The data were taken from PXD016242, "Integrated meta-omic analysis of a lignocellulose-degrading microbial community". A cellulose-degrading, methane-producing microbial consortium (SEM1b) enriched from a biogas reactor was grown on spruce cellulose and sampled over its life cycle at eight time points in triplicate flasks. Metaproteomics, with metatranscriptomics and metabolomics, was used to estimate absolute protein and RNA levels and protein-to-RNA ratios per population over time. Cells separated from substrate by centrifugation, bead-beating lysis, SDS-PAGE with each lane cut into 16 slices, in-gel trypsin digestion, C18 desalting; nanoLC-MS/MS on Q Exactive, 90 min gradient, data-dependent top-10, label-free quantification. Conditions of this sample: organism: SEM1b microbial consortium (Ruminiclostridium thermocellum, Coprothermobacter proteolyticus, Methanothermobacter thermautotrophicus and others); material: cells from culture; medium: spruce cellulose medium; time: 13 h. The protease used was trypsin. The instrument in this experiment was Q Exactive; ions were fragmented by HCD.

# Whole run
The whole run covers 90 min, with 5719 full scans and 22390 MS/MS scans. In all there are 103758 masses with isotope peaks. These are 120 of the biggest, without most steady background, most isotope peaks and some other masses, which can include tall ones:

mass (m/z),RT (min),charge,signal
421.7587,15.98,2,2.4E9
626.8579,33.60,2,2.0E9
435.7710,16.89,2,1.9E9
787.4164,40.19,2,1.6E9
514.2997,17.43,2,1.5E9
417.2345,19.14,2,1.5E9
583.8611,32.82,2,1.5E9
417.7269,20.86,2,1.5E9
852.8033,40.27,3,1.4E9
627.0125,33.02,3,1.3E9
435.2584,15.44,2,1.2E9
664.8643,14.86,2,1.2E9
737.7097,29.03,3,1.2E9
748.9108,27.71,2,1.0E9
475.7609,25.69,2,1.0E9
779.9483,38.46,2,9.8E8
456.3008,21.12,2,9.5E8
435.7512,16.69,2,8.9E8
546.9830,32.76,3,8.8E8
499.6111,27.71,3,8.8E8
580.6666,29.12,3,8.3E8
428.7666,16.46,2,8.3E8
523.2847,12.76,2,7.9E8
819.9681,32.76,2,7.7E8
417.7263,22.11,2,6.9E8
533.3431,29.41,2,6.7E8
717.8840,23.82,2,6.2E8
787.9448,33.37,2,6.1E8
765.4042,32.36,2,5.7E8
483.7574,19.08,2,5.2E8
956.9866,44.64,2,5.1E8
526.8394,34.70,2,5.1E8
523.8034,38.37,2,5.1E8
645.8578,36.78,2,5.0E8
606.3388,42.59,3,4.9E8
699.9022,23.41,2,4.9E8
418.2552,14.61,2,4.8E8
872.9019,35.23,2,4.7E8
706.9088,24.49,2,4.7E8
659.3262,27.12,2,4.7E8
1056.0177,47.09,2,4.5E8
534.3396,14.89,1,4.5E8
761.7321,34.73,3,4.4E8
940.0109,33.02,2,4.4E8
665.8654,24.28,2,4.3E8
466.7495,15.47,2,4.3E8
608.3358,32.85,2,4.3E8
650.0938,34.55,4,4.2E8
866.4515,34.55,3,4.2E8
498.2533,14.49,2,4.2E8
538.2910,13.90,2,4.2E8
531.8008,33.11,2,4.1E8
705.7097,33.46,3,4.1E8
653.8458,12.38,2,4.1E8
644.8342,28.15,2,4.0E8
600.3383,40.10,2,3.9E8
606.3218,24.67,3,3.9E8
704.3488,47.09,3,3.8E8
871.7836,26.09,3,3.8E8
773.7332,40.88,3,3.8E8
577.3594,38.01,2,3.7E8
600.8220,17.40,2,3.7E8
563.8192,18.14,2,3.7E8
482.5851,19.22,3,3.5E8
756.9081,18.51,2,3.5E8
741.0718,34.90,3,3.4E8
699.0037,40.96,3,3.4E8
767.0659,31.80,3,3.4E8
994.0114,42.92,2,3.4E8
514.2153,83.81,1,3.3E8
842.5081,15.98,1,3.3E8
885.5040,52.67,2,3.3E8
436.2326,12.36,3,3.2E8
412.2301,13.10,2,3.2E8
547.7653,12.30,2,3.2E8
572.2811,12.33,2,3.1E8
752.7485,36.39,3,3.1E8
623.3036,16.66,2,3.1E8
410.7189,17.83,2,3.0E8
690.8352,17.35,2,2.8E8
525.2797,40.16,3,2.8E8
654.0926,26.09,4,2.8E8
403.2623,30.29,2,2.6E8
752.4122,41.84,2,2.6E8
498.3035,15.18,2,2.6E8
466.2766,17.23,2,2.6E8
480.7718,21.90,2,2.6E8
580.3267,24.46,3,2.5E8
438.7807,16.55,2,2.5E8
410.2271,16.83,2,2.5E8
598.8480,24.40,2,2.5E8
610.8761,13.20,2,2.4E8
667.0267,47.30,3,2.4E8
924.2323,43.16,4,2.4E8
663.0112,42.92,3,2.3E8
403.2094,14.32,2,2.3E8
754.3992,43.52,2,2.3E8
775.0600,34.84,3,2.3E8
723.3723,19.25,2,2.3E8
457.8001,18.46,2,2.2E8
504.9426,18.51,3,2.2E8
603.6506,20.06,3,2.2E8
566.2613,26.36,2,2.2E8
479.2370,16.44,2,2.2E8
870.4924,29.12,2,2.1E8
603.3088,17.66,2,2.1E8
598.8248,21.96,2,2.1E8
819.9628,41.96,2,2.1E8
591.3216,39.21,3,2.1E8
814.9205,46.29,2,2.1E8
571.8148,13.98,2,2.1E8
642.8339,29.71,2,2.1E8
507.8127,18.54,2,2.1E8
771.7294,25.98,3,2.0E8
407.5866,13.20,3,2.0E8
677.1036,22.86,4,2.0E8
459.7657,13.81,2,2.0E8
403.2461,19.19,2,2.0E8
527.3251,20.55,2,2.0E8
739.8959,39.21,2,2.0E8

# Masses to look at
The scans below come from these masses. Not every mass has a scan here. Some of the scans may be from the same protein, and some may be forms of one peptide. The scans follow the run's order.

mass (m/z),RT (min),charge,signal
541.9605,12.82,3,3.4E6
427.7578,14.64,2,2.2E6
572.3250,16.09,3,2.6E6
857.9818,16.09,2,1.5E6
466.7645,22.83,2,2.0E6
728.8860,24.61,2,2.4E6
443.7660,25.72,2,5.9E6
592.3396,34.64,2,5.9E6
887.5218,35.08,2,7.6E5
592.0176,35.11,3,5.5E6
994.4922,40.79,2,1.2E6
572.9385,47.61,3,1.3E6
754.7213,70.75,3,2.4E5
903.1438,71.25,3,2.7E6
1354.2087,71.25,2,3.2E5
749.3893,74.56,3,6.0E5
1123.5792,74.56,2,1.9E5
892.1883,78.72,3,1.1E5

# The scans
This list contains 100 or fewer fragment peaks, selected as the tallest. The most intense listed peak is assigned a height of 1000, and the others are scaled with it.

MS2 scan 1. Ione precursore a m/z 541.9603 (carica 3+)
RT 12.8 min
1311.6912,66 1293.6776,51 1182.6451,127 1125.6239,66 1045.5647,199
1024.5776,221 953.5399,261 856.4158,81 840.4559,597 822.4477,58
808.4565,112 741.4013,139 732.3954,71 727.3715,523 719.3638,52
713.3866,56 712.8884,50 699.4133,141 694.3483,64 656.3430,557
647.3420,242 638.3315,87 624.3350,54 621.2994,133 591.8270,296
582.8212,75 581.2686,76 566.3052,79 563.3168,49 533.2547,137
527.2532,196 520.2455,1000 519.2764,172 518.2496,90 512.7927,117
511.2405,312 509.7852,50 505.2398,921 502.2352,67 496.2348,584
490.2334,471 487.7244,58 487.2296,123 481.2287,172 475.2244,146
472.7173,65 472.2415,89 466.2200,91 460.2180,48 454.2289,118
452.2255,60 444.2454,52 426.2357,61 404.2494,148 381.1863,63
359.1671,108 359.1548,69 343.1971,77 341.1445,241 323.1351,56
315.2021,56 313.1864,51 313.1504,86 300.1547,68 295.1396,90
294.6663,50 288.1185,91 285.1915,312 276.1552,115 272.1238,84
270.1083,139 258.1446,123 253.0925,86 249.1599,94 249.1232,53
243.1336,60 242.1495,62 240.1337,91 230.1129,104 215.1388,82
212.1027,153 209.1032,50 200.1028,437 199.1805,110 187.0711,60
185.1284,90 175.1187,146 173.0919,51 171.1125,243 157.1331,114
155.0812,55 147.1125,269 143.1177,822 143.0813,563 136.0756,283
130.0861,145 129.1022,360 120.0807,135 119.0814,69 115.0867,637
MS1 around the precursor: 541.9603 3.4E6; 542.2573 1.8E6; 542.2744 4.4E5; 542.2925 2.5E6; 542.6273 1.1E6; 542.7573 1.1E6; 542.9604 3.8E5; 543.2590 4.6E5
Suggested sequence: AAGIEGTAIIAHDKEK
Confidence: 99%
From: AIR synthase related protein domain protein (Cthe_1060, A3DEB3, Acetivibrio thermocellus)
Annotated peaks: 115.0867 a2; 129.1022 y1-H2O; 130.0861 y1-NH3; 143.0813 b2; 147.1125 y1; 200.1028 b3; 212.1027 internal GTA-H2O; 230.1129 internal GTA; 242.1495 internal AGI; 258.1446 y2-H2O; 270.1083 internal EGT-H2O; 276.1552 y2; 285.1915 a4; 288.1185 internal EGT; 300.1547 internal GIE; 313.1864 b4; 343.1971 internal GTAI; 359.1548 internal EGTA; 381.1863 internal HDK; 404.2494 y3; 452.2255 internal AHDK; 512.7927 y9^2; 519.2764 y4; 563.3168 y10^2; 582.8212 y11-H2O^2; 591.8270 y11^2; 647.3420 y12-H2O^2; 712.8884 y13^2; 713.3866 y13^2 M+1; 727.3715 y6; 732.3954 y14-H2O^2; 741.4013 y14^2; 822.4477 y7-H2O; 840.4559 y7; 953.5399 y8; 1024.5776 y9; 1125.6239 y10; 1182.6451 y11; 1293.6776 y12-H2O; 1311.6912 y12

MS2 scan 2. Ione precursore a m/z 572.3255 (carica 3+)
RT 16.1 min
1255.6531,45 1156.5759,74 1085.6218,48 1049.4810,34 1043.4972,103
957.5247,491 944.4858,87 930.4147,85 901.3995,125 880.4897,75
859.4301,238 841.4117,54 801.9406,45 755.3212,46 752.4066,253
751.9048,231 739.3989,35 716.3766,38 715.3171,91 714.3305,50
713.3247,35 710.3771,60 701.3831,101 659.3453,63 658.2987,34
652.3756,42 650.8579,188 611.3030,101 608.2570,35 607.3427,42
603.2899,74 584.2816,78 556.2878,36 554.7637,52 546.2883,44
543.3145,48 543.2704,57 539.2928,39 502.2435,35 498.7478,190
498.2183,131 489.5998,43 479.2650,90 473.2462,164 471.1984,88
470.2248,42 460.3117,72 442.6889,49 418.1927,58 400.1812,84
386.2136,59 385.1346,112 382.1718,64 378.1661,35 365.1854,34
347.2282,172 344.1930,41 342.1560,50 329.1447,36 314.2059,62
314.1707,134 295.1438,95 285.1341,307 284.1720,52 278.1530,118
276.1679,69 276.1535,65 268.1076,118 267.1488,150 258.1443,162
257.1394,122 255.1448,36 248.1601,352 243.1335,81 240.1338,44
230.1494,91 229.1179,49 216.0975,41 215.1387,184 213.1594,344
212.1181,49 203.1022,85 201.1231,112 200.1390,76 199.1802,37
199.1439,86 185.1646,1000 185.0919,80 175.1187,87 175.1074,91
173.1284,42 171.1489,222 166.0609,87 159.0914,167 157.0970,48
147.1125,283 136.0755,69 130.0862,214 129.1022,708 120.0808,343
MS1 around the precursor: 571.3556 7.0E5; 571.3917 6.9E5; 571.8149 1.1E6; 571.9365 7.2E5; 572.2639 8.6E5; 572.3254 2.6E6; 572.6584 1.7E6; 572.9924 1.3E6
Suggested sequence: LVTTSGAKPGDDIIVTK
Confidence: 99%
From: AIR synthase related protein domain protein (Cthe_1060, A3DEB3, Acetivibrio thermocellus)
Annotated peaks: 129.1022 y1-H2O; 130.0862 y1-NH3; 147.1125 y1; 185.1646 a2; 213.1594 b2; 216.0975 internal SGA; 230.1494 y2-H2O; 248.1601 y2; 314.2059 b3; 344.1930 internal SGAK; 347.2282 y3; 385.1346 internal PGDD; 460.3117 y4; 479.2650 y9^2; 498.2183 internal PGDDI; 543.3145 y10^2; 607.3427 y12^2; 611.3030 internal PGDDII; 650.8579 y13^2; 701.3831 y14^2; 751.9048 y15^2; 752.4066 y15^2 M+1; 957.5247 y9; 1085.6218 y10; 1255.6531 b13

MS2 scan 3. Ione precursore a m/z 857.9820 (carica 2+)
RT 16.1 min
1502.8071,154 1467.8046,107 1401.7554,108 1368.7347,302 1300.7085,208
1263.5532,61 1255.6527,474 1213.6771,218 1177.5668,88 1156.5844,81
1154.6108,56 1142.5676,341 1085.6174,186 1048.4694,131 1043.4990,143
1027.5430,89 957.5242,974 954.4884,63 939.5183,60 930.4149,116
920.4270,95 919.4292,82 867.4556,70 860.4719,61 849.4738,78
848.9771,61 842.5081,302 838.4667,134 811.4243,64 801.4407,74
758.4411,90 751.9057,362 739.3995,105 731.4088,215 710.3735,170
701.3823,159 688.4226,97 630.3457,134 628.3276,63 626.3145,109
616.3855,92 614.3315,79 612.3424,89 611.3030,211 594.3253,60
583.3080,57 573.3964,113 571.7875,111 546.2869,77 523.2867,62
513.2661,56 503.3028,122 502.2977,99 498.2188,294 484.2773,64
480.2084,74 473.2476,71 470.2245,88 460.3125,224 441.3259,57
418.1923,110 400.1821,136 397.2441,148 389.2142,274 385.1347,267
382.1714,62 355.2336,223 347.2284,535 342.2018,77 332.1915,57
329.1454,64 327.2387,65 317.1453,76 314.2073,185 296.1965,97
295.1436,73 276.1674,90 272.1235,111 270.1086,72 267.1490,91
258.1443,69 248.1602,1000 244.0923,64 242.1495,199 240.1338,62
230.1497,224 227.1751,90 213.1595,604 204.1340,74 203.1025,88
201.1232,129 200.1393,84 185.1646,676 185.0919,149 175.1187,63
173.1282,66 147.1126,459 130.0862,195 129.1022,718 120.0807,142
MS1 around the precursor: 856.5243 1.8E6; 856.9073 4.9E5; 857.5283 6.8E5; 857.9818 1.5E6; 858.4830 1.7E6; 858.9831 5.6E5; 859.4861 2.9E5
Same neutral mass as scan 2, in a different charge state and at about the same time. The peaks in common include that scan's y1, y2, y3, y4, y9, y10, y14^2 and y15^2.
Suggested sequence: LVTTSGAKPGDDIIVTK
Confidence: 99%
From: AIR synthase related protein domain protein (Cthe_1060, A3DEB3, Acetivibrio thermocellus)
Annotated peaks: 129.1022 y1-H2O; 130.0862 y1-NH3; 147.1126 y1; 173.1282 internal VT-CO; 185.0919 internal TT-H2O; 185.1646 a2; 200.1393 internal AK; 201.1232 internal VT; 203.1025 internal TT; 213.1595 b2; 227.1751 internal II; 230.1497 y2-H2O; 248.1602 y2; 270.1086 internal PGD; 296.1965 b3-H2O; 314.2073 b3; 317.1453 internal TSGA; 342.2018 internal DII; 347.2284 y3; 385.1347 internal PGDD; 397.2441 b4-H2O; 460.3125 y4; 484.2773 b5-H2O; 498.2188 internal PGDDI; 571.7875 b12^2; 573.3964 y5; 611.3030 internal PGDDII; 628.3276 b13^2; 630.3457 b7; 688.4226 y6; 701.3823 y14^2; 751.9057 y15^2; 758.4411 b8; 801.4407 y16^2; 838.4667 b9-NH3; 848.9771 parent-H2O^2; 849.4738 parent-NH3^2; 860.4719 y8; 939.5183 y9-H2O; 957.5242 y9; 1027.5430 b11; 1085.6174 y10; 1142.5676 b12; 1213.6771 y12; 1255.6527 b13; 1300.7085 y13; 1368.7347 b14; 1401.7554 y14; 1467.8046 b15; 1502.8071 y15

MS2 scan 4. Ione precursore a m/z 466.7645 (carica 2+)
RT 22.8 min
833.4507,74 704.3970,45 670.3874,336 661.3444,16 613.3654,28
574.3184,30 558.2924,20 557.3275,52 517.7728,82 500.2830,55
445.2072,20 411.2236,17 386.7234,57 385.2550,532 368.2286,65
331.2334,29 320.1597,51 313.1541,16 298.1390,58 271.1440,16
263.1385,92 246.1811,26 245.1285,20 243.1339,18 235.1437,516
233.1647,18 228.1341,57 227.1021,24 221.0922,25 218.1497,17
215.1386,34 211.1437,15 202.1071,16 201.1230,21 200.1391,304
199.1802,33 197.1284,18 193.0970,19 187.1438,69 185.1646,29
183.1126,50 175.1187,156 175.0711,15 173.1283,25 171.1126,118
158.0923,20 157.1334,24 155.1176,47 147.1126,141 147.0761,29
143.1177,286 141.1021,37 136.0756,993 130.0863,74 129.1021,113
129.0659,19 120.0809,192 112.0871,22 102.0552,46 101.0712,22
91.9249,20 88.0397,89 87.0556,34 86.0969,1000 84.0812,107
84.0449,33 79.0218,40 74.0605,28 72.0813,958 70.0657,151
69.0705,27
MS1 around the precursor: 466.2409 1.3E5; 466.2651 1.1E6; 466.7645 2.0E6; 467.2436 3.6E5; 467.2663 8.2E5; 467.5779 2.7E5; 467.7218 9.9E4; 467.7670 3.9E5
Suggested sequence: VYGIDPLR
Confidence: 99%
From: AIR synthase related protein domain protein (Cthe_1060, A3DEB3, Acetivibrio thermocellus)
Annotated peaks: 70.0657 immonium P; 72.0813 immonium V; 86.0969 immonium L/I; 88.0397 immonium D; 112.0871 immonium R-NH3; 136.0756 immonium Y; 143.1177 internal GI-CO; 158.0923 y1-NH3; 171.1126 internal GI; 175.1187 y1; 193.0970 internal YG-CO; 211.1437 internal PL; 221.0922 internal YG; 235.1437 a2; 245.1285 b2-H2O; 263.1385 b2; 320.1597 b3; 368.2286 y3-NH3; 385.2550 y3; 500.2830 y4; 613.3654 y5; 670.3874 y6; 833.4507 y7

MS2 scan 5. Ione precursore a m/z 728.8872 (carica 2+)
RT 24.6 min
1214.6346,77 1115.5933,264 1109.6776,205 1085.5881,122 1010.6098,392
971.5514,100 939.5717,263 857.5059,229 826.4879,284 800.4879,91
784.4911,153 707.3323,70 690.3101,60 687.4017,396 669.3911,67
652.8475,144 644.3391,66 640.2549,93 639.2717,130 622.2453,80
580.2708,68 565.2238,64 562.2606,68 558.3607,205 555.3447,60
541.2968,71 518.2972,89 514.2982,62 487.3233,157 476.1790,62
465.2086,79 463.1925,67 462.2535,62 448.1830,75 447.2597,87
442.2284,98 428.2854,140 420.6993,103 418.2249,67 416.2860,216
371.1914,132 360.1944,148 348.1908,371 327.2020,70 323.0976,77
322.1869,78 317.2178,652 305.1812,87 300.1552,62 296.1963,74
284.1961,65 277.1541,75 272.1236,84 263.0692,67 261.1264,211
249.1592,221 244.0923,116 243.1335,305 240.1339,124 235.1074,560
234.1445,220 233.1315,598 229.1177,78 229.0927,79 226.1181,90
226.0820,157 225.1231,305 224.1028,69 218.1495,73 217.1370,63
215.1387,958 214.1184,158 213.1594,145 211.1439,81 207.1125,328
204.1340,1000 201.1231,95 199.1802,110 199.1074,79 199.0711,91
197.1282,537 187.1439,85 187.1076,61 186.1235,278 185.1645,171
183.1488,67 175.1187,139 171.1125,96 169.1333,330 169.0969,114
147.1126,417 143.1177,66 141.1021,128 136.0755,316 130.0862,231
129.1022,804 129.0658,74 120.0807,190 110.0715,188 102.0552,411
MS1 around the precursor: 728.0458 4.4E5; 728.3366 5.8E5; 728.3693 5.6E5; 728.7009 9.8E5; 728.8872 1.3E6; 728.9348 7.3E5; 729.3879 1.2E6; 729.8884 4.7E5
Suggested sequence: ELENNGIEAAVIGK
Confidence: 99%
From: AIR synthase related protein domain protein (Cthe_1060, A3DEB3, Acetivibrio thermocellus)
Annotated peaks: 102.0552 a1; 129.1022 y1-H2O; 130.0862 y1-NH3; 147.1126 y1; 186.1235 y2-H2O; 187.1076 y2-NH3; 204.1340 y2; 215.1387 a2; 225.1231 b2-H2O; 243.1335 b2; 272.1236 internal EAA; 284.1961 internal AVI; 300.1552 internal GIE; 317.2178 y3; 371.1914 internal GIEA; 416.2860 y4; 487.3233 y5; 558.3607 y6; 639.2717 b6-H2O; 640.2549 b6-NH3; 669.3911 y7-H2O; 687.4017 y7; 800.4879 y8; 857.5059 y9; 971.5514 y10; 1085.5881 y11; 1214.6346 y12

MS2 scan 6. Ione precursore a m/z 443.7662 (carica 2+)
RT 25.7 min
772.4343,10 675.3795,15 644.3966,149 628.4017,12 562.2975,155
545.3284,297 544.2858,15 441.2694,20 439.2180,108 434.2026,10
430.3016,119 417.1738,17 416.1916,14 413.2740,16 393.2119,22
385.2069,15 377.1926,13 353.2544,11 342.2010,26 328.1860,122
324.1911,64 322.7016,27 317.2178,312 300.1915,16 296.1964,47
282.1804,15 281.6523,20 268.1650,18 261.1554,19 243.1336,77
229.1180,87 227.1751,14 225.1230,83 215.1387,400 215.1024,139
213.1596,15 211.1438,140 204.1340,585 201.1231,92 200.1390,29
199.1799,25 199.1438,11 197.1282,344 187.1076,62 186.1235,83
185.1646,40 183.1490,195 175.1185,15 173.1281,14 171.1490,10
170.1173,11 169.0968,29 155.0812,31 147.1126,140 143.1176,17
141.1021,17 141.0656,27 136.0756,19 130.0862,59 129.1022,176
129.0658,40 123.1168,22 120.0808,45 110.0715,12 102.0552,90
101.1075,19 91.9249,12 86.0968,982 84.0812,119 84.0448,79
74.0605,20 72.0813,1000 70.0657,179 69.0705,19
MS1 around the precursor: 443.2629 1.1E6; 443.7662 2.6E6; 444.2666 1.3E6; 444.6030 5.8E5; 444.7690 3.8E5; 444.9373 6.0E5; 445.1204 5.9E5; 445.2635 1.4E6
Suggested sequence: ELVDIIGK
Confidence: 99%
From: AIR synthase related protein domain protein (Cthe_1060, A3DEB3, Acetivibrio thermocellus)
Annotated peaks: 72.0813 immonium V; 84.0448 immonium E-H2O; 84.0812 immonium K-NH3; 86.0968 immonium L/I; 101.1075 immonium K; 102.0552 a1; 129.1022 y1-H2O; 130.0862 y1-NH3; 147.1126 y1; 185.1646 internal LV-CO; 186.1235 y2-H2O; 187.1076 y2-NH3; 199.1799 internal II-CO; 201.1231 internal DI-CO; 204.1340 y2; 213.1596 internal LV; 215.1024 internal VD; 215.1387 a2; 225.1230 b2-H2O; 227.1751 internal II; 229.1180 internal DI; 243.1336 b2; 300.1915 y3-NH3; 317.2178 y3; 322.7016 y6^2; 324.1911 b3-H2O; 328.1860 internal LVD; 342.2010 b3; 413.2740 y4-NH3; 430.3016 y4; 439.2180 b4-H2O; 441.2694 internal LVDI; 545.3284 y5; 644.3966 y6

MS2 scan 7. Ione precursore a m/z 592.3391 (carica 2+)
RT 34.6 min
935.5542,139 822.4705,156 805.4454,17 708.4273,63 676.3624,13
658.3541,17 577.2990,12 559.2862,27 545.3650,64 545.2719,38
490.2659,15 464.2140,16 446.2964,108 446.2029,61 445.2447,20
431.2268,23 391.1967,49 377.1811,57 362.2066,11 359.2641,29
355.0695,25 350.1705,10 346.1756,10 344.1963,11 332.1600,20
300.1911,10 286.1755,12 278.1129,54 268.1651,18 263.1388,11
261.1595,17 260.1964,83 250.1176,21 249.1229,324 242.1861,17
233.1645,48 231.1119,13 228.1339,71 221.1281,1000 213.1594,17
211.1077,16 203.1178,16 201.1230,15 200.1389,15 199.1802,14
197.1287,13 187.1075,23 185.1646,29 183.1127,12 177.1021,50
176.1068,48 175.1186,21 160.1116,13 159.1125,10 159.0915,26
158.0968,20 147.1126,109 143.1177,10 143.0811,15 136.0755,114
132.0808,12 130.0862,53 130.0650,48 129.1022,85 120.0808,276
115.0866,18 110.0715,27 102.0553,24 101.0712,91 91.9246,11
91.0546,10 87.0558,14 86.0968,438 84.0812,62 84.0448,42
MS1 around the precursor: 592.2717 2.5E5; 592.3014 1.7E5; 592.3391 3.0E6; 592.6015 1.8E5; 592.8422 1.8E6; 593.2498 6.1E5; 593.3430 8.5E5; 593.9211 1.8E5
Suggested sequence: TFINYVSVLK
Confidence: 99%
From: AIR synthase related protein domain protein (Cthe_1060, A3DEB3, Acetivibrio thermocellus)
Annotated peaks: 84.0812 immonium K-NH3; 86.0968 immonium L/I; 87.0558 immonium N; 120.0808 immonium F; 129.1022 y1-H2O; 130.0862 y1-NH3; 136.0755 immonium Y; 147.1126 y1; 159.1125 internal VS-CO; 185.1646 internal VL-CO; 187.1075 internal VS; 200.1389 internal IN-CO; 213.1594 internal VL; 221.1281 a2; 228.1339 internal IN; 231.1119 b2-H2O; 233.1645 internal FI-CO; 242.1861 y2-H2O; 249.1229 b2; 250.1176 internal NY-CO; 260.1964 y2; 261.1595 internal FI; 263.1388 internal YV; 268.1651 internal VSV-H2O; 278.1129 internal NY; 286.1755 internal VSV; 300.1911 internal SVL; 332.1600 internal YVS-H2O; 344.1963 b3-H2O; 350.1705 internal YVS; 359.2641 y3; 362.2066 b3; 377.1811 internal NYV; 391.1967 internal INY; 446.2964 y4; 464.2140 internal NYVS; 490.2659 internal INYV; 545.3650 y5; 708.4273 y6; 805.4454 y7-NH3; 822.4705 y7; 935.5542 y8

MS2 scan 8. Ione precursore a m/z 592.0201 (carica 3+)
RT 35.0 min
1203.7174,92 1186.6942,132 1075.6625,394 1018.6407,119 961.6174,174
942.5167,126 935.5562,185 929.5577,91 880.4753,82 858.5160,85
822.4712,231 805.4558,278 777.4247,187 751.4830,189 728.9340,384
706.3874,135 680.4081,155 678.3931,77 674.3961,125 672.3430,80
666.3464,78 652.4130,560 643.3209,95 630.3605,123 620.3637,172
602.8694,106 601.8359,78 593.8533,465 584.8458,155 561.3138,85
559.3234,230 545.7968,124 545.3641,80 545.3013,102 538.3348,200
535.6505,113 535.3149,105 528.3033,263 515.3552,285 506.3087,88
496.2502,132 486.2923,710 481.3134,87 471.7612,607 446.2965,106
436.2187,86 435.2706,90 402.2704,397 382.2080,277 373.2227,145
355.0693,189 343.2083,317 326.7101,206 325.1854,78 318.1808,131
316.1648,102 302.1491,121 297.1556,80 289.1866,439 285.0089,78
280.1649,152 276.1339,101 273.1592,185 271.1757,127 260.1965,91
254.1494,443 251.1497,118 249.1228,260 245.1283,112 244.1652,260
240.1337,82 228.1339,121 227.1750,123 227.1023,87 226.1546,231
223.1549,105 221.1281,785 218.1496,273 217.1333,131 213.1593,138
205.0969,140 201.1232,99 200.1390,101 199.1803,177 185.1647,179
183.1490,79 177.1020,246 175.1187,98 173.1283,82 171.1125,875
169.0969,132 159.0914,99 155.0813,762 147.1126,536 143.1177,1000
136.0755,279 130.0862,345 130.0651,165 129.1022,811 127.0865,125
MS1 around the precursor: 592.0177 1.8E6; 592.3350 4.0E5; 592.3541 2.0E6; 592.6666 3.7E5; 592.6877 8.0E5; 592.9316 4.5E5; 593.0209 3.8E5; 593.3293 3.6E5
Suggested sequence: AVFPGVQGGPLVHIIAAK
Confidence: 99%
From: Serine hydroxymethyltransferase (glyA, B5Y8G6, Coprothermobacter proteolyticus)
Annotated peaks: 129.1022 y1-H2O; 130.0862 y1-NH3; 143.1177 a2; 147.1126 y1; 171.1125 b2; 200.1390 y2-H2O; 201.1232 y2-NH3; 218.1496 y2; 254.1494 internal PGV; 271.1757 y3-H2O; 289.1866 y3; 302.1491 internal FPG; 318.1808 b3; 325.1854 internal GGPL; 326.7101 y6^2; 382.2080 internal PGVQ; 402.2704 y4; 435.2706 internal HIIA; 481.3134 y9^2; 486.2923 y15^3; 496.2502 internal PGVQGG; 515.3552 y5; 535.3149 y16^3; 535.6505 y16^3 M+1; 538.3348 y11^2; 593.8533 y12-NH3^2; 652.4130 y6; 680.4081 y14^2; 728.9340 y15^2; 751.4830 y7; 805.4558 b17-H2O^2; 961.6174 y9; 1018.6407 y10; 1075.6625 y11; 1186.6942 y12-NH3; 1203.7174 y12
Likely co-fragmented peptide: TFINYVSVLK [z=2] - 249.1228 b2; 260.1965 y2; 446.2965 y4; 545.3641 y5; 822.4712 y7; 935.5562 y8

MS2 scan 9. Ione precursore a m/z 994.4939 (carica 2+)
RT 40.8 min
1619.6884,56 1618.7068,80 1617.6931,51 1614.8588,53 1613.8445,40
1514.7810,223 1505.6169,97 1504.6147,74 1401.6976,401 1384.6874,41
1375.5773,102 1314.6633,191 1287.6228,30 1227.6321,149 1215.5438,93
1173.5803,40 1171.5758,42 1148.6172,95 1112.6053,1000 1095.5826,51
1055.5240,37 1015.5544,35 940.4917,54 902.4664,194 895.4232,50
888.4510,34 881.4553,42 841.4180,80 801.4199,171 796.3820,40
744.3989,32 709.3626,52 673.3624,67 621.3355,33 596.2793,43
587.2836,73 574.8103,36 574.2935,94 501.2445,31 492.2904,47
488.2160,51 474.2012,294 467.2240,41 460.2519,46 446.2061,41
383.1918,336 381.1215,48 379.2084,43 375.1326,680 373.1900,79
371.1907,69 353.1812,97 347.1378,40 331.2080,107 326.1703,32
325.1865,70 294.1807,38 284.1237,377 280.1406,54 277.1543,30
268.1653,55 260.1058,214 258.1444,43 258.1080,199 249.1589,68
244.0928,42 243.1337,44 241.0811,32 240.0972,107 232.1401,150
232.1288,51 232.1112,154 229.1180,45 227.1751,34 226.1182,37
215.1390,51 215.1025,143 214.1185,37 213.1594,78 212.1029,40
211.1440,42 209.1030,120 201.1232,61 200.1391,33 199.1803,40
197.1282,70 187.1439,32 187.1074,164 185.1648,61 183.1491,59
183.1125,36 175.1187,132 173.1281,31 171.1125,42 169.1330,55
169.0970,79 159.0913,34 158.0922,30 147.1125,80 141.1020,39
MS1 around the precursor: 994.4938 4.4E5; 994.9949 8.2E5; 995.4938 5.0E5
Suggested sequence: DVC(+57.02)VLSSDPITGAVNEVGR
Confidence: 99%
From: AIR synthase related protein domain protein (Cthe_1060, A3DEB3, Acetivibrio thermocellus)
Annotated peaks: 158.0922 y1-NH3; 171.1125 internal AV; 173.1281 internal LS-CO; 175.1187 y1; 183.1125 internal LS-H2O; 183.1491 internal PI-CO; 185.1648 internal VL-CO; 187.1074 a2; 187.1439 internal IT-CO; 197.1282 internal IT-H2O; 201.1232 internal LS; 211.1440 internal PI; 213.1594 internal VL; 214.1185 internal VN; 215.1025 b2; 215.1390 internal IT; 229.1180 internal EV; 232.1112 internal VC(+57.02)-CO; 232.1401 y2; 244.0928 internal NE; 260.1058 internal VC(+57.02); 326.1703 internal DPI; 331.2080 y3; 347.1378 a3; 373.1900 internal C(+57.02)VL; 375.1326 b3; 446.2061 a4; 460.2519 y4; 474.2012 b4; 574.2935 y5; 587.2836 b5; 673.3624 y6; 744.3989 y7; 801.4199 y8; 902.4664 y9; 1015.5544 y10; 1095.5826 y11-NH3; 1112.6053 y11; 1227.6321 y12; 1314.6633 y13; 1401.6976 y14; 1514.7810 y15; 1613.8445 y16; 1614.8588 y16 M+1
Likely co-fragmented peptide: EQILEC(+57.02)C(+57.02)DVGYELGFR [z=2] - 258.1080 b2; 371.1907 b3; 379.2084 y3; 492.2904 y4; 621.3355 y5; 841.4180 y7; 940.4917 y8; 1215.5438 y10; 1375.5773 y11; 1504.6147 y12; 1617.6931 y13

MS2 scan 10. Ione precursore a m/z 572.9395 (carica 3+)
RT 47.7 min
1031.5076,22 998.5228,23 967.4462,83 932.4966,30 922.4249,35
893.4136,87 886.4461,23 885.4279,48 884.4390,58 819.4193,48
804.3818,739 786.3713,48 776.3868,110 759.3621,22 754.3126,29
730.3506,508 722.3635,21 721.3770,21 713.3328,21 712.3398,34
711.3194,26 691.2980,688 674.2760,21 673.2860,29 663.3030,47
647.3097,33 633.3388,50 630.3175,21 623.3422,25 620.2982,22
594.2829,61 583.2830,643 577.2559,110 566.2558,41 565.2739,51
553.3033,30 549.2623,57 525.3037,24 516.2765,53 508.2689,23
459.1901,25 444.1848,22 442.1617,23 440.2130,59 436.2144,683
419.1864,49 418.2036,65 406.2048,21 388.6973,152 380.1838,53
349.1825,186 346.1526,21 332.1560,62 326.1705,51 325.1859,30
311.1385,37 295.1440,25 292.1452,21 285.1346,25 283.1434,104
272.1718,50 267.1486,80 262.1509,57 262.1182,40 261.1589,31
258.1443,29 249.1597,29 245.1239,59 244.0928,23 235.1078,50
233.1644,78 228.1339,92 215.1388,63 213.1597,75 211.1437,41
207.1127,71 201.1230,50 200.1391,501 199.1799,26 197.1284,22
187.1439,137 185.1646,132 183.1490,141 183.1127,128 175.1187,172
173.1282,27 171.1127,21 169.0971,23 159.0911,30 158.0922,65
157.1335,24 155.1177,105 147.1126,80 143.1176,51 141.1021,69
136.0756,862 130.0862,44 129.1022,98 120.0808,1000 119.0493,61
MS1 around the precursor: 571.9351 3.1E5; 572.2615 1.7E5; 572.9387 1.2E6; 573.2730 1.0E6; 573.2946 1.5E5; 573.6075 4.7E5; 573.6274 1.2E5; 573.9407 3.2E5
Suggested sequence: not identified

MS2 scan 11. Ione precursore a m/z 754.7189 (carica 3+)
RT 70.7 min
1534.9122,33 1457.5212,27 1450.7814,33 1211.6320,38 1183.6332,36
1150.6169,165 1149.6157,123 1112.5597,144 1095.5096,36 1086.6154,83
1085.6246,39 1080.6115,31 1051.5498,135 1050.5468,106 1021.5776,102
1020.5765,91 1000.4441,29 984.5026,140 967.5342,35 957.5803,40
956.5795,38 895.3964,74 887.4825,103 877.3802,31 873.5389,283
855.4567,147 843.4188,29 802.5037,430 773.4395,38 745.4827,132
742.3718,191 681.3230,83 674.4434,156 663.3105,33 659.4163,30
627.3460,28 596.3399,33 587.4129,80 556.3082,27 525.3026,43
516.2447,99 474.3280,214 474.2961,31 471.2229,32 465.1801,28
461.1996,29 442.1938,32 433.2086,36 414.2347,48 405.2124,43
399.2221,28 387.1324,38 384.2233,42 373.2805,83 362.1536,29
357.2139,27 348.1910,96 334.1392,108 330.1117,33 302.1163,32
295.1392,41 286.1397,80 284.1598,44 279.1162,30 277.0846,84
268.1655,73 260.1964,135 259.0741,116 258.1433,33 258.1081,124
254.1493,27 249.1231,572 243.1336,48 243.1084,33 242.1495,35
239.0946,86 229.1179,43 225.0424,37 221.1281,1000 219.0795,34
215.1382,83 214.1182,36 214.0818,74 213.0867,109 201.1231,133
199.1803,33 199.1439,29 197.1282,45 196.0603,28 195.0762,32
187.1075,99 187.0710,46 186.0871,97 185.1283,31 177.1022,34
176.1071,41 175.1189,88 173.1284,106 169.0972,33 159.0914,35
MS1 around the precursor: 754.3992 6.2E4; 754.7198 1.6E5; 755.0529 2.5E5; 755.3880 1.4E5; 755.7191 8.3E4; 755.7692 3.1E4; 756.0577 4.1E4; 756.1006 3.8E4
Suggested sequence: TFVGEFMTSIEM(+15.99)AGASITLLK
Confidence: 99%
From: phosphoenolpyruvate--glycerone phosphotransferase (dhaK, F4LVR8, Tepidanaerobacter acetatoxydans)
Annotated peaks: 173.1284 internal SI-CO; 187.0710 internal GE; 197.1282 internal IT-H2O; 201.1231 internal SI; 215.1382 internal IT; 219.0795 internal M(+15.99)A; 221.1281 a2; 243.1336 internal IE; 249.1231 b2; 259.0741 internal EM(+15.99)-H2O; 260.1964 y2; 277.0846 internal EM(+15.99); 279.1162 internal FM; 286.1397 internal VGE; 334.1392 internal GEF; 348.1910 b3; 373.2805 y3; 405.2124 b4; 433.2086 internal FVGE; 465.1801 internal GEFM; 474.3280 y4; 516.2447 b5-H2O; 587.4129 y5; 663.3105 b6-H2O; 674.4434 y6; 681.3230 b6; 745.4827 y7; 802.5037 y8; 873.5389 y9; 895.3964 b8-H2O; 956.5795 y10-CH4SO; 957.5803 y10-CH4SO M+1; 1000.4441 b9; 1020.5765 y10; 1021.5776 y10 M+1; 1085.6246 y11-CH4SO; 1095.5096 b10-H2O; 1149.6157 y11; 1150.6169 y11 M+1; 1450.7814 y14

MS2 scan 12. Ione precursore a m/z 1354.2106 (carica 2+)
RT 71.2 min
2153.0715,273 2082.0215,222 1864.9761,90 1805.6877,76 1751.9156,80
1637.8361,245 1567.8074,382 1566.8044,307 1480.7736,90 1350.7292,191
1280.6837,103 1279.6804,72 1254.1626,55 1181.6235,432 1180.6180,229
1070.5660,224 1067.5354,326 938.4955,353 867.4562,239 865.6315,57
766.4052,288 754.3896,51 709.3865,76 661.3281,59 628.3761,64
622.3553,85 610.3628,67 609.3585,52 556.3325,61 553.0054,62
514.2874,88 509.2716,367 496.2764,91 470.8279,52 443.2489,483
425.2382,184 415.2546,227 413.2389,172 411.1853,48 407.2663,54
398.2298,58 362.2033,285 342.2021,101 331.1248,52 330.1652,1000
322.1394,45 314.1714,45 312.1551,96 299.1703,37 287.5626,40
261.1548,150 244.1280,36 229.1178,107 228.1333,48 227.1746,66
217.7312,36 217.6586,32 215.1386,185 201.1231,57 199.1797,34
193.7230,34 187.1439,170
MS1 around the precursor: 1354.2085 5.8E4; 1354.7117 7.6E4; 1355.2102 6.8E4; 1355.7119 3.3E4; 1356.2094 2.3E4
Suggested sequence: TLDLIASENLASEAVLEATGSIFTNK
Confidence: 99%
From: Serine hydroxymethyltransferase (glyA, B5Y8G6, Coprothermobacter proteolyticus)
Annotated peaks: 187.1439 a2; 199.1797 internal LI-CO; 201.1231 internal SI; 215.1386 b2; 227.1746 internal LI; 228.1333 internal NL; 229.1178 internal LD; 244.1280 y2-NH3; 261.1548 y2; 299.1703 internal NLA; 312.1551 b3-H2O; 314.1714 internal LEA; 330.1652 b3; 331.1248 internal SEN; 342.2021 internal LDL; 362.2033 y3; 413.2389 internal DLIA; 415.2546 a4; 425.2382 b4-H2O; 443.2489 b4; 509.2716 y4; 556.3325 b5; 609.3585 b6-H2O; 622.3553 y5; 709.3865 y6; 766.4052 y7; 867.4562 y8; 938.4955 y9; 1067.5354 y10; 1070.5660 b10; 1180.6180 y11; 1279.6804 y12; 1280.6837 y12 M+1; 1350.7292 y13; 1566.8044 y15; 1567.8074 y15 M+1; 1637.8361 y16; 1751.9156 b17-H2O; 1864.9761 y18

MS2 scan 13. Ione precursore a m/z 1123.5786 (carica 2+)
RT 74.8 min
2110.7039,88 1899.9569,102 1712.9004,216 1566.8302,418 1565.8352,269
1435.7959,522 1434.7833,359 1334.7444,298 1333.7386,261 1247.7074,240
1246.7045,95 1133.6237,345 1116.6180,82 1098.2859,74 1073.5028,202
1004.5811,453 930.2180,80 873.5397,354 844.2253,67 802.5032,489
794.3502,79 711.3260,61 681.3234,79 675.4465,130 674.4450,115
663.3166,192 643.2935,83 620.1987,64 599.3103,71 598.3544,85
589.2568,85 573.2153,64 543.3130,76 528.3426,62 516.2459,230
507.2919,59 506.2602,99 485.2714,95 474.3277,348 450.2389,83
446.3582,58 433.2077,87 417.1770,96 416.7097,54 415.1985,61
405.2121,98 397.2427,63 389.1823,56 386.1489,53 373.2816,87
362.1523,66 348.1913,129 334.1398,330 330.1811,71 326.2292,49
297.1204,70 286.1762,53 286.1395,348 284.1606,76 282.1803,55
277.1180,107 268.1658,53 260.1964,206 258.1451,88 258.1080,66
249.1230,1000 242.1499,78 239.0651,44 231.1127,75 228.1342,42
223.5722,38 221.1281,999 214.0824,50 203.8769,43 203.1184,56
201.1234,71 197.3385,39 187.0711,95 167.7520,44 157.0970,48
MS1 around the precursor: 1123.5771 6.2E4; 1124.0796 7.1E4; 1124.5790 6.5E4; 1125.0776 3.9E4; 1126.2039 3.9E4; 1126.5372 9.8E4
Against scan 11, this peptide measures about 15.99 Da lighter. Shared peaks include scan 11's b4, b6, y2, y3, y4, y6, y8 and y9. Moved by the same mass: scan 11's y10 to 1004.5811, y11 to 1133.6237, y14 to 1434.7833.
Suggested sequence: TFVGEFMTSIEMAGASITLLK
Confidence: 99%
From: phosphoenolpyruvate--glycerone phosphotransferase (dhaK, F4LVR8, Tepidanaerobacter acetatoxydans)
Annotated peaks: 157.0970 internal VG; 187.0711 internal GE; 201.1234 internal SI; 221.1281 a2; 231.1127 b2-H2O; 249.1230 b2; 260.1964 y2; 277.1180 internal EF; 286.1395 internal VGE; 330.1811 b3-H2O; 334.1398 internal GEF; 348.1913 b3; 373.2816 y3; 405.2121 b4; 433.2077 internal FVGE; 474.3277 y4; 516.2459 b5-H2O; 663.3166 b6-H2O; 674.4450 y6; 681.3234 b6; 794.3502 b7-H2O; 802.5032 y8; 873.5397 y9; 1004.5811 y10; 1133.6237 y11; 1246.7045 y12; 1333.7386 y13; 1334.7444 y13 M+1; 1434.7833 y14; 1435.7959 y14 M+1; 1565.8352 y15; 1566.8302 y15 M+1; 1712.9004 y16

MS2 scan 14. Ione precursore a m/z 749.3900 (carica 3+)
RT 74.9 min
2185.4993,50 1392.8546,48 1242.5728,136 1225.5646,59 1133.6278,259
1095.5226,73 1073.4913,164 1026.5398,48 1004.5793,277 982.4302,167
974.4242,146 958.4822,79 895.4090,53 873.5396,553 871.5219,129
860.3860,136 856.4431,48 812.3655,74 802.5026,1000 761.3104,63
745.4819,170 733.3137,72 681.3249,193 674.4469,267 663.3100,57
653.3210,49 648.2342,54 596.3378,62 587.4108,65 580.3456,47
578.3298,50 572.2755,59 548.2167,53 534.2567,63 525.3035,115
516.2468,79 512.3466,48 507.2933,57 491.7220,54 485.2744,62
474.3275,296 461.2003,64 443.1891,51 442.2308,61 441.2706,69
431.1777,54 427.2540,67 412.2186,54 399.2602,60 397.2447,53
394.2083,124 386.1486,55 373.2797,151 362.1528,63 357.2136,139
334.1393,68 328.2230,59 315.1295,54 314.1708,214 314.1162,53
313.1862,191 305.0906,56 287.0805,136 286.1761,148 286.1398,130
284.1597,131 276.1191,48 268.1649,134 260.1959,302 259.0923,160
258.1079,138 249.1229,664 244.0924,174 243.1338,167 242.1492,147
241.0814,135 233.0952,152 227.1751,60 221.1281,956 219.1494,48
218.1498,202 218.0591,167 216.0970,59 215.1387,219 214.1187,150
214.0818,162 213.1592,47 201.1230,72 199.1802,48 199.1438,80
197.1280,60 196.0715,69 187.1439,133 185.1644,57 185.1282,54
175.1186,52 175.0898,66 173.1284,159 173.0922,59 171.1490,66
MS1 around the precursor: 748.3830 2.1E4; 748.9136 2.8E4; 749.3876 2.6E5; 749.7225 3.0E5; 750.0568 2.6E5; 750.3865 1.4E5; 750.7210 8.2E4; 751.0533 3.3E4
The same neutral mass as scan 13, in a different charge state and at about the same time. Recurring here: scan 13's y2, y3, y4, y6, y8, y9, y10 and y11.
Suggested sequence: TFVGEFMTSIEMAGASITLLK
Confidence: 99%
From: phosphoenolpyruvate--glycerone phosphotransferase (dhaK, F4LVR8, Tepidanaerobacter acetatoxydans)
Annotated peaks: 173.1284 internal SI-CO; 187.1439 y3^2; 197.1280 internal IT-H2O; 199.1802 internal LL-CO; 201.1230 internal SI; 215.1387 internal IT; 216.0970 internal GAS; 221.1281 a2; 227.1751 internal LL; 233.0952 internal MT; 243.1338 internal IE; 249.1229 b2; 260.1959 y2; 286.1398 internal VGE; 328.2230 internal ITL; 334.1393 internal GEF; 373.2797 y3; 474.3275 y4; 516.2468 b5-H2O; 534.2567 b5; 587.4108 y5; 663.3100 b6-H2O; 674.4469 y6; 681.3249 b6; 745.4819 y7; 802.5026 y8; 812.3655 b7; 873.5396 y9; 895.4090 b8-H2O; 982.4302 b9-H2O; 1004.5793 y10; 1095.5226 b10-H2O; 1133.6278 y11; 1242.5728 b11

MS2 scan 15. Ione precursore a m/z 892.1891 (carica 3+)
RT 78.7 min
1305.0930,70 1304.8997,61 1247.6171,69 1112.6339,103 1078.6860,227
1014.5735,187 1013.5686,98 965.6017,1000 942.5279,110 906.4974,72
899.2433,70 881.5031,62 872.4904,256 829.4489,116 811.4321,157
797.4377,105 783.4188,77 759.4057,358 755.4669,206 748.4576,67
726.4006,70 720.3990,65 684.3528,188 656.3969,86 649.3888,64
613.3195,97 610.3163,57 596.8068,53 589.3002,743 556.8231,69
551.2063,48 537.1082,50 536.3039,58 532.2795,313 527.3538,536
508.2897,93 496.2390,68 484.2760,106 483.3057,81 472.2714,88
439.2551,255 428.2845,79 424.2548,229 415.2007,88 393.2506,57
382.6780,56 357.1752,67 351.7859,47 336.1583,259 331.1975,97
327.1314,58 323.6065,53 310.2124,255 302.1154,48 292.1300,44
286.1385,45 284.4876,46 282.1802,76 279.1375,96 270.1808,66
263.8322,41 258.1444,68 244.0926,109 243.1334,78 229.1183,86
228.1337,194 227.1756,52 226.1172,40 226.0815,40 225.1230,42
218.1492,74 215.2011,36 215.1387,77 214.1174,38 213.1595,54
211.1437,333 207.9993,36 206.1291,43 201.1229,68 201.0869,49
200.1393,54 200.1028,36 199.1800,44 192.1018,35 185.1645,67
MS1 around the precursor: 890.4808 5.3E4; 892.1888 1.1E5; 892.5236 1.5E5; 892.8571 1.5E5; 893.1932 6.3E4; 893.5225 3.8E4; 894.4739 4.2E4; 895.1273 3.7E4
Suggested sequence: GPM(+15.99)LSTLILAVGAENILPIVEPLVAK
Confidence: 90%
From: Lysine--tRNA ligase (lysS, A3DJ85, Acetivibrio thermocellus)
Annotated peaks: 200.1393 y2-H2O; 201.1229 y2-NH3; 218.1492 y2; 228.1337 internal AVG; 302.1154 b3; 310.2124 internal PIV; 357.1752 internal ENI; 415.2007 b4; 439.2551 internal PIVE; 483.3057 y9^2; 527.3538 y5; 536.3039 internal PIVEP; 649.3888 internal PIVEPL; 656.3969 y6; 755.4669 y7; 811.4321 b8-H2O; 829.4489 b8; 942.5279 b9; 965.6017 y9; 1013.5686 b10; 1078.6860 y10; 1112.6339 b11

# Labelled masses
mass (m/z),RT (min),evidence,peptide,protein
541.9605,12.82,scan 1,AAGIEGTAIIAHDKEK,AIR synthase related protein domain protein (A3DEB3)
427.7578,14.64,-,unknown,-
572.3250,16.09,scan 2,LVTTSGAKPGDDIIVTK,AIR synthase related protein domain protein (A3DEB3)
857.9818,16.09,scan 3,LVTTSGAKPGDDIIVTK,AIR synthase related protein domain protein (A3DEB3)
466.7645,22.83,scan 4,VYGIDPLR,AIR synthase related protein domain protein (A3DEB3)
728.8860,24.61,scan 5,ELENNGIEAAVIGK,AIR synthase related protein domain protein (A3DEB3)
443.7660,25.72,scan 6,ELVDIIGK,AIR synthase related protein domain protein (A3DEB3)
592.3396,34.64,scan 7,TFINYVSVLK,AIR synthase related protein domain protein (A3DEB3)
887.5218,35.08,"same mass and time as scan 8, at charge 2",AVFPGVQGGPLVHIIAAK,glyA
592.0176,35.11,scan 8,AVFPGVQGGPLVHIIAAK,glyA
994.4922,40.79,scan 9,DVC(+57.02)VLSSDPITGAVNEVGR,AIR synthase related protein domain protein (A3DEB3)
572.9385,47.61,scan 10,unknown,-
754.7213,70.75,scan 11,TFVGEFMTSIEM(+15.99)AGASITLLK,dhaK
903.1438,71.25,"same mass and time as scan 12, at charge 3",TLDLIASENLASEAVLEATGSIFTNK,glyA
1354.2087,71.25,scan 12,TLDLIASENLASEAVLEATGSIFTNK,glyA
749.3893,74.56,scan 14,TFVGEFMTSIEMAGASITLLK,dhaK
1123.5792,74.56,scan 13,TFVGEFMTSIEMAGASITLLK,dhaK
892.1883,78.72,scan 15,GPM(+15.99)LSTLILAVGAENILPIVEPLVAK,lysS

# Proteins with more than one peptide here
- Scans 1, 2, 3, 4, 5, 6, 7 and 9: 7 peptides of AIR synthase related protein domain protein (Cthe_1060, A3DEB3, Acetivibrio thermocellus). These scans cover residues 44-62, 144-184, 192-201, 256-263 and 283-296 of its 327 residues.
- Scans 8 and 12: 2 peptides of Serine hydroxymethyltransferase (glyA, B5Y8G6, Coprothermobacter proteolyticus). These scans cover residues 27-52 and 251-268 of its 415 residues.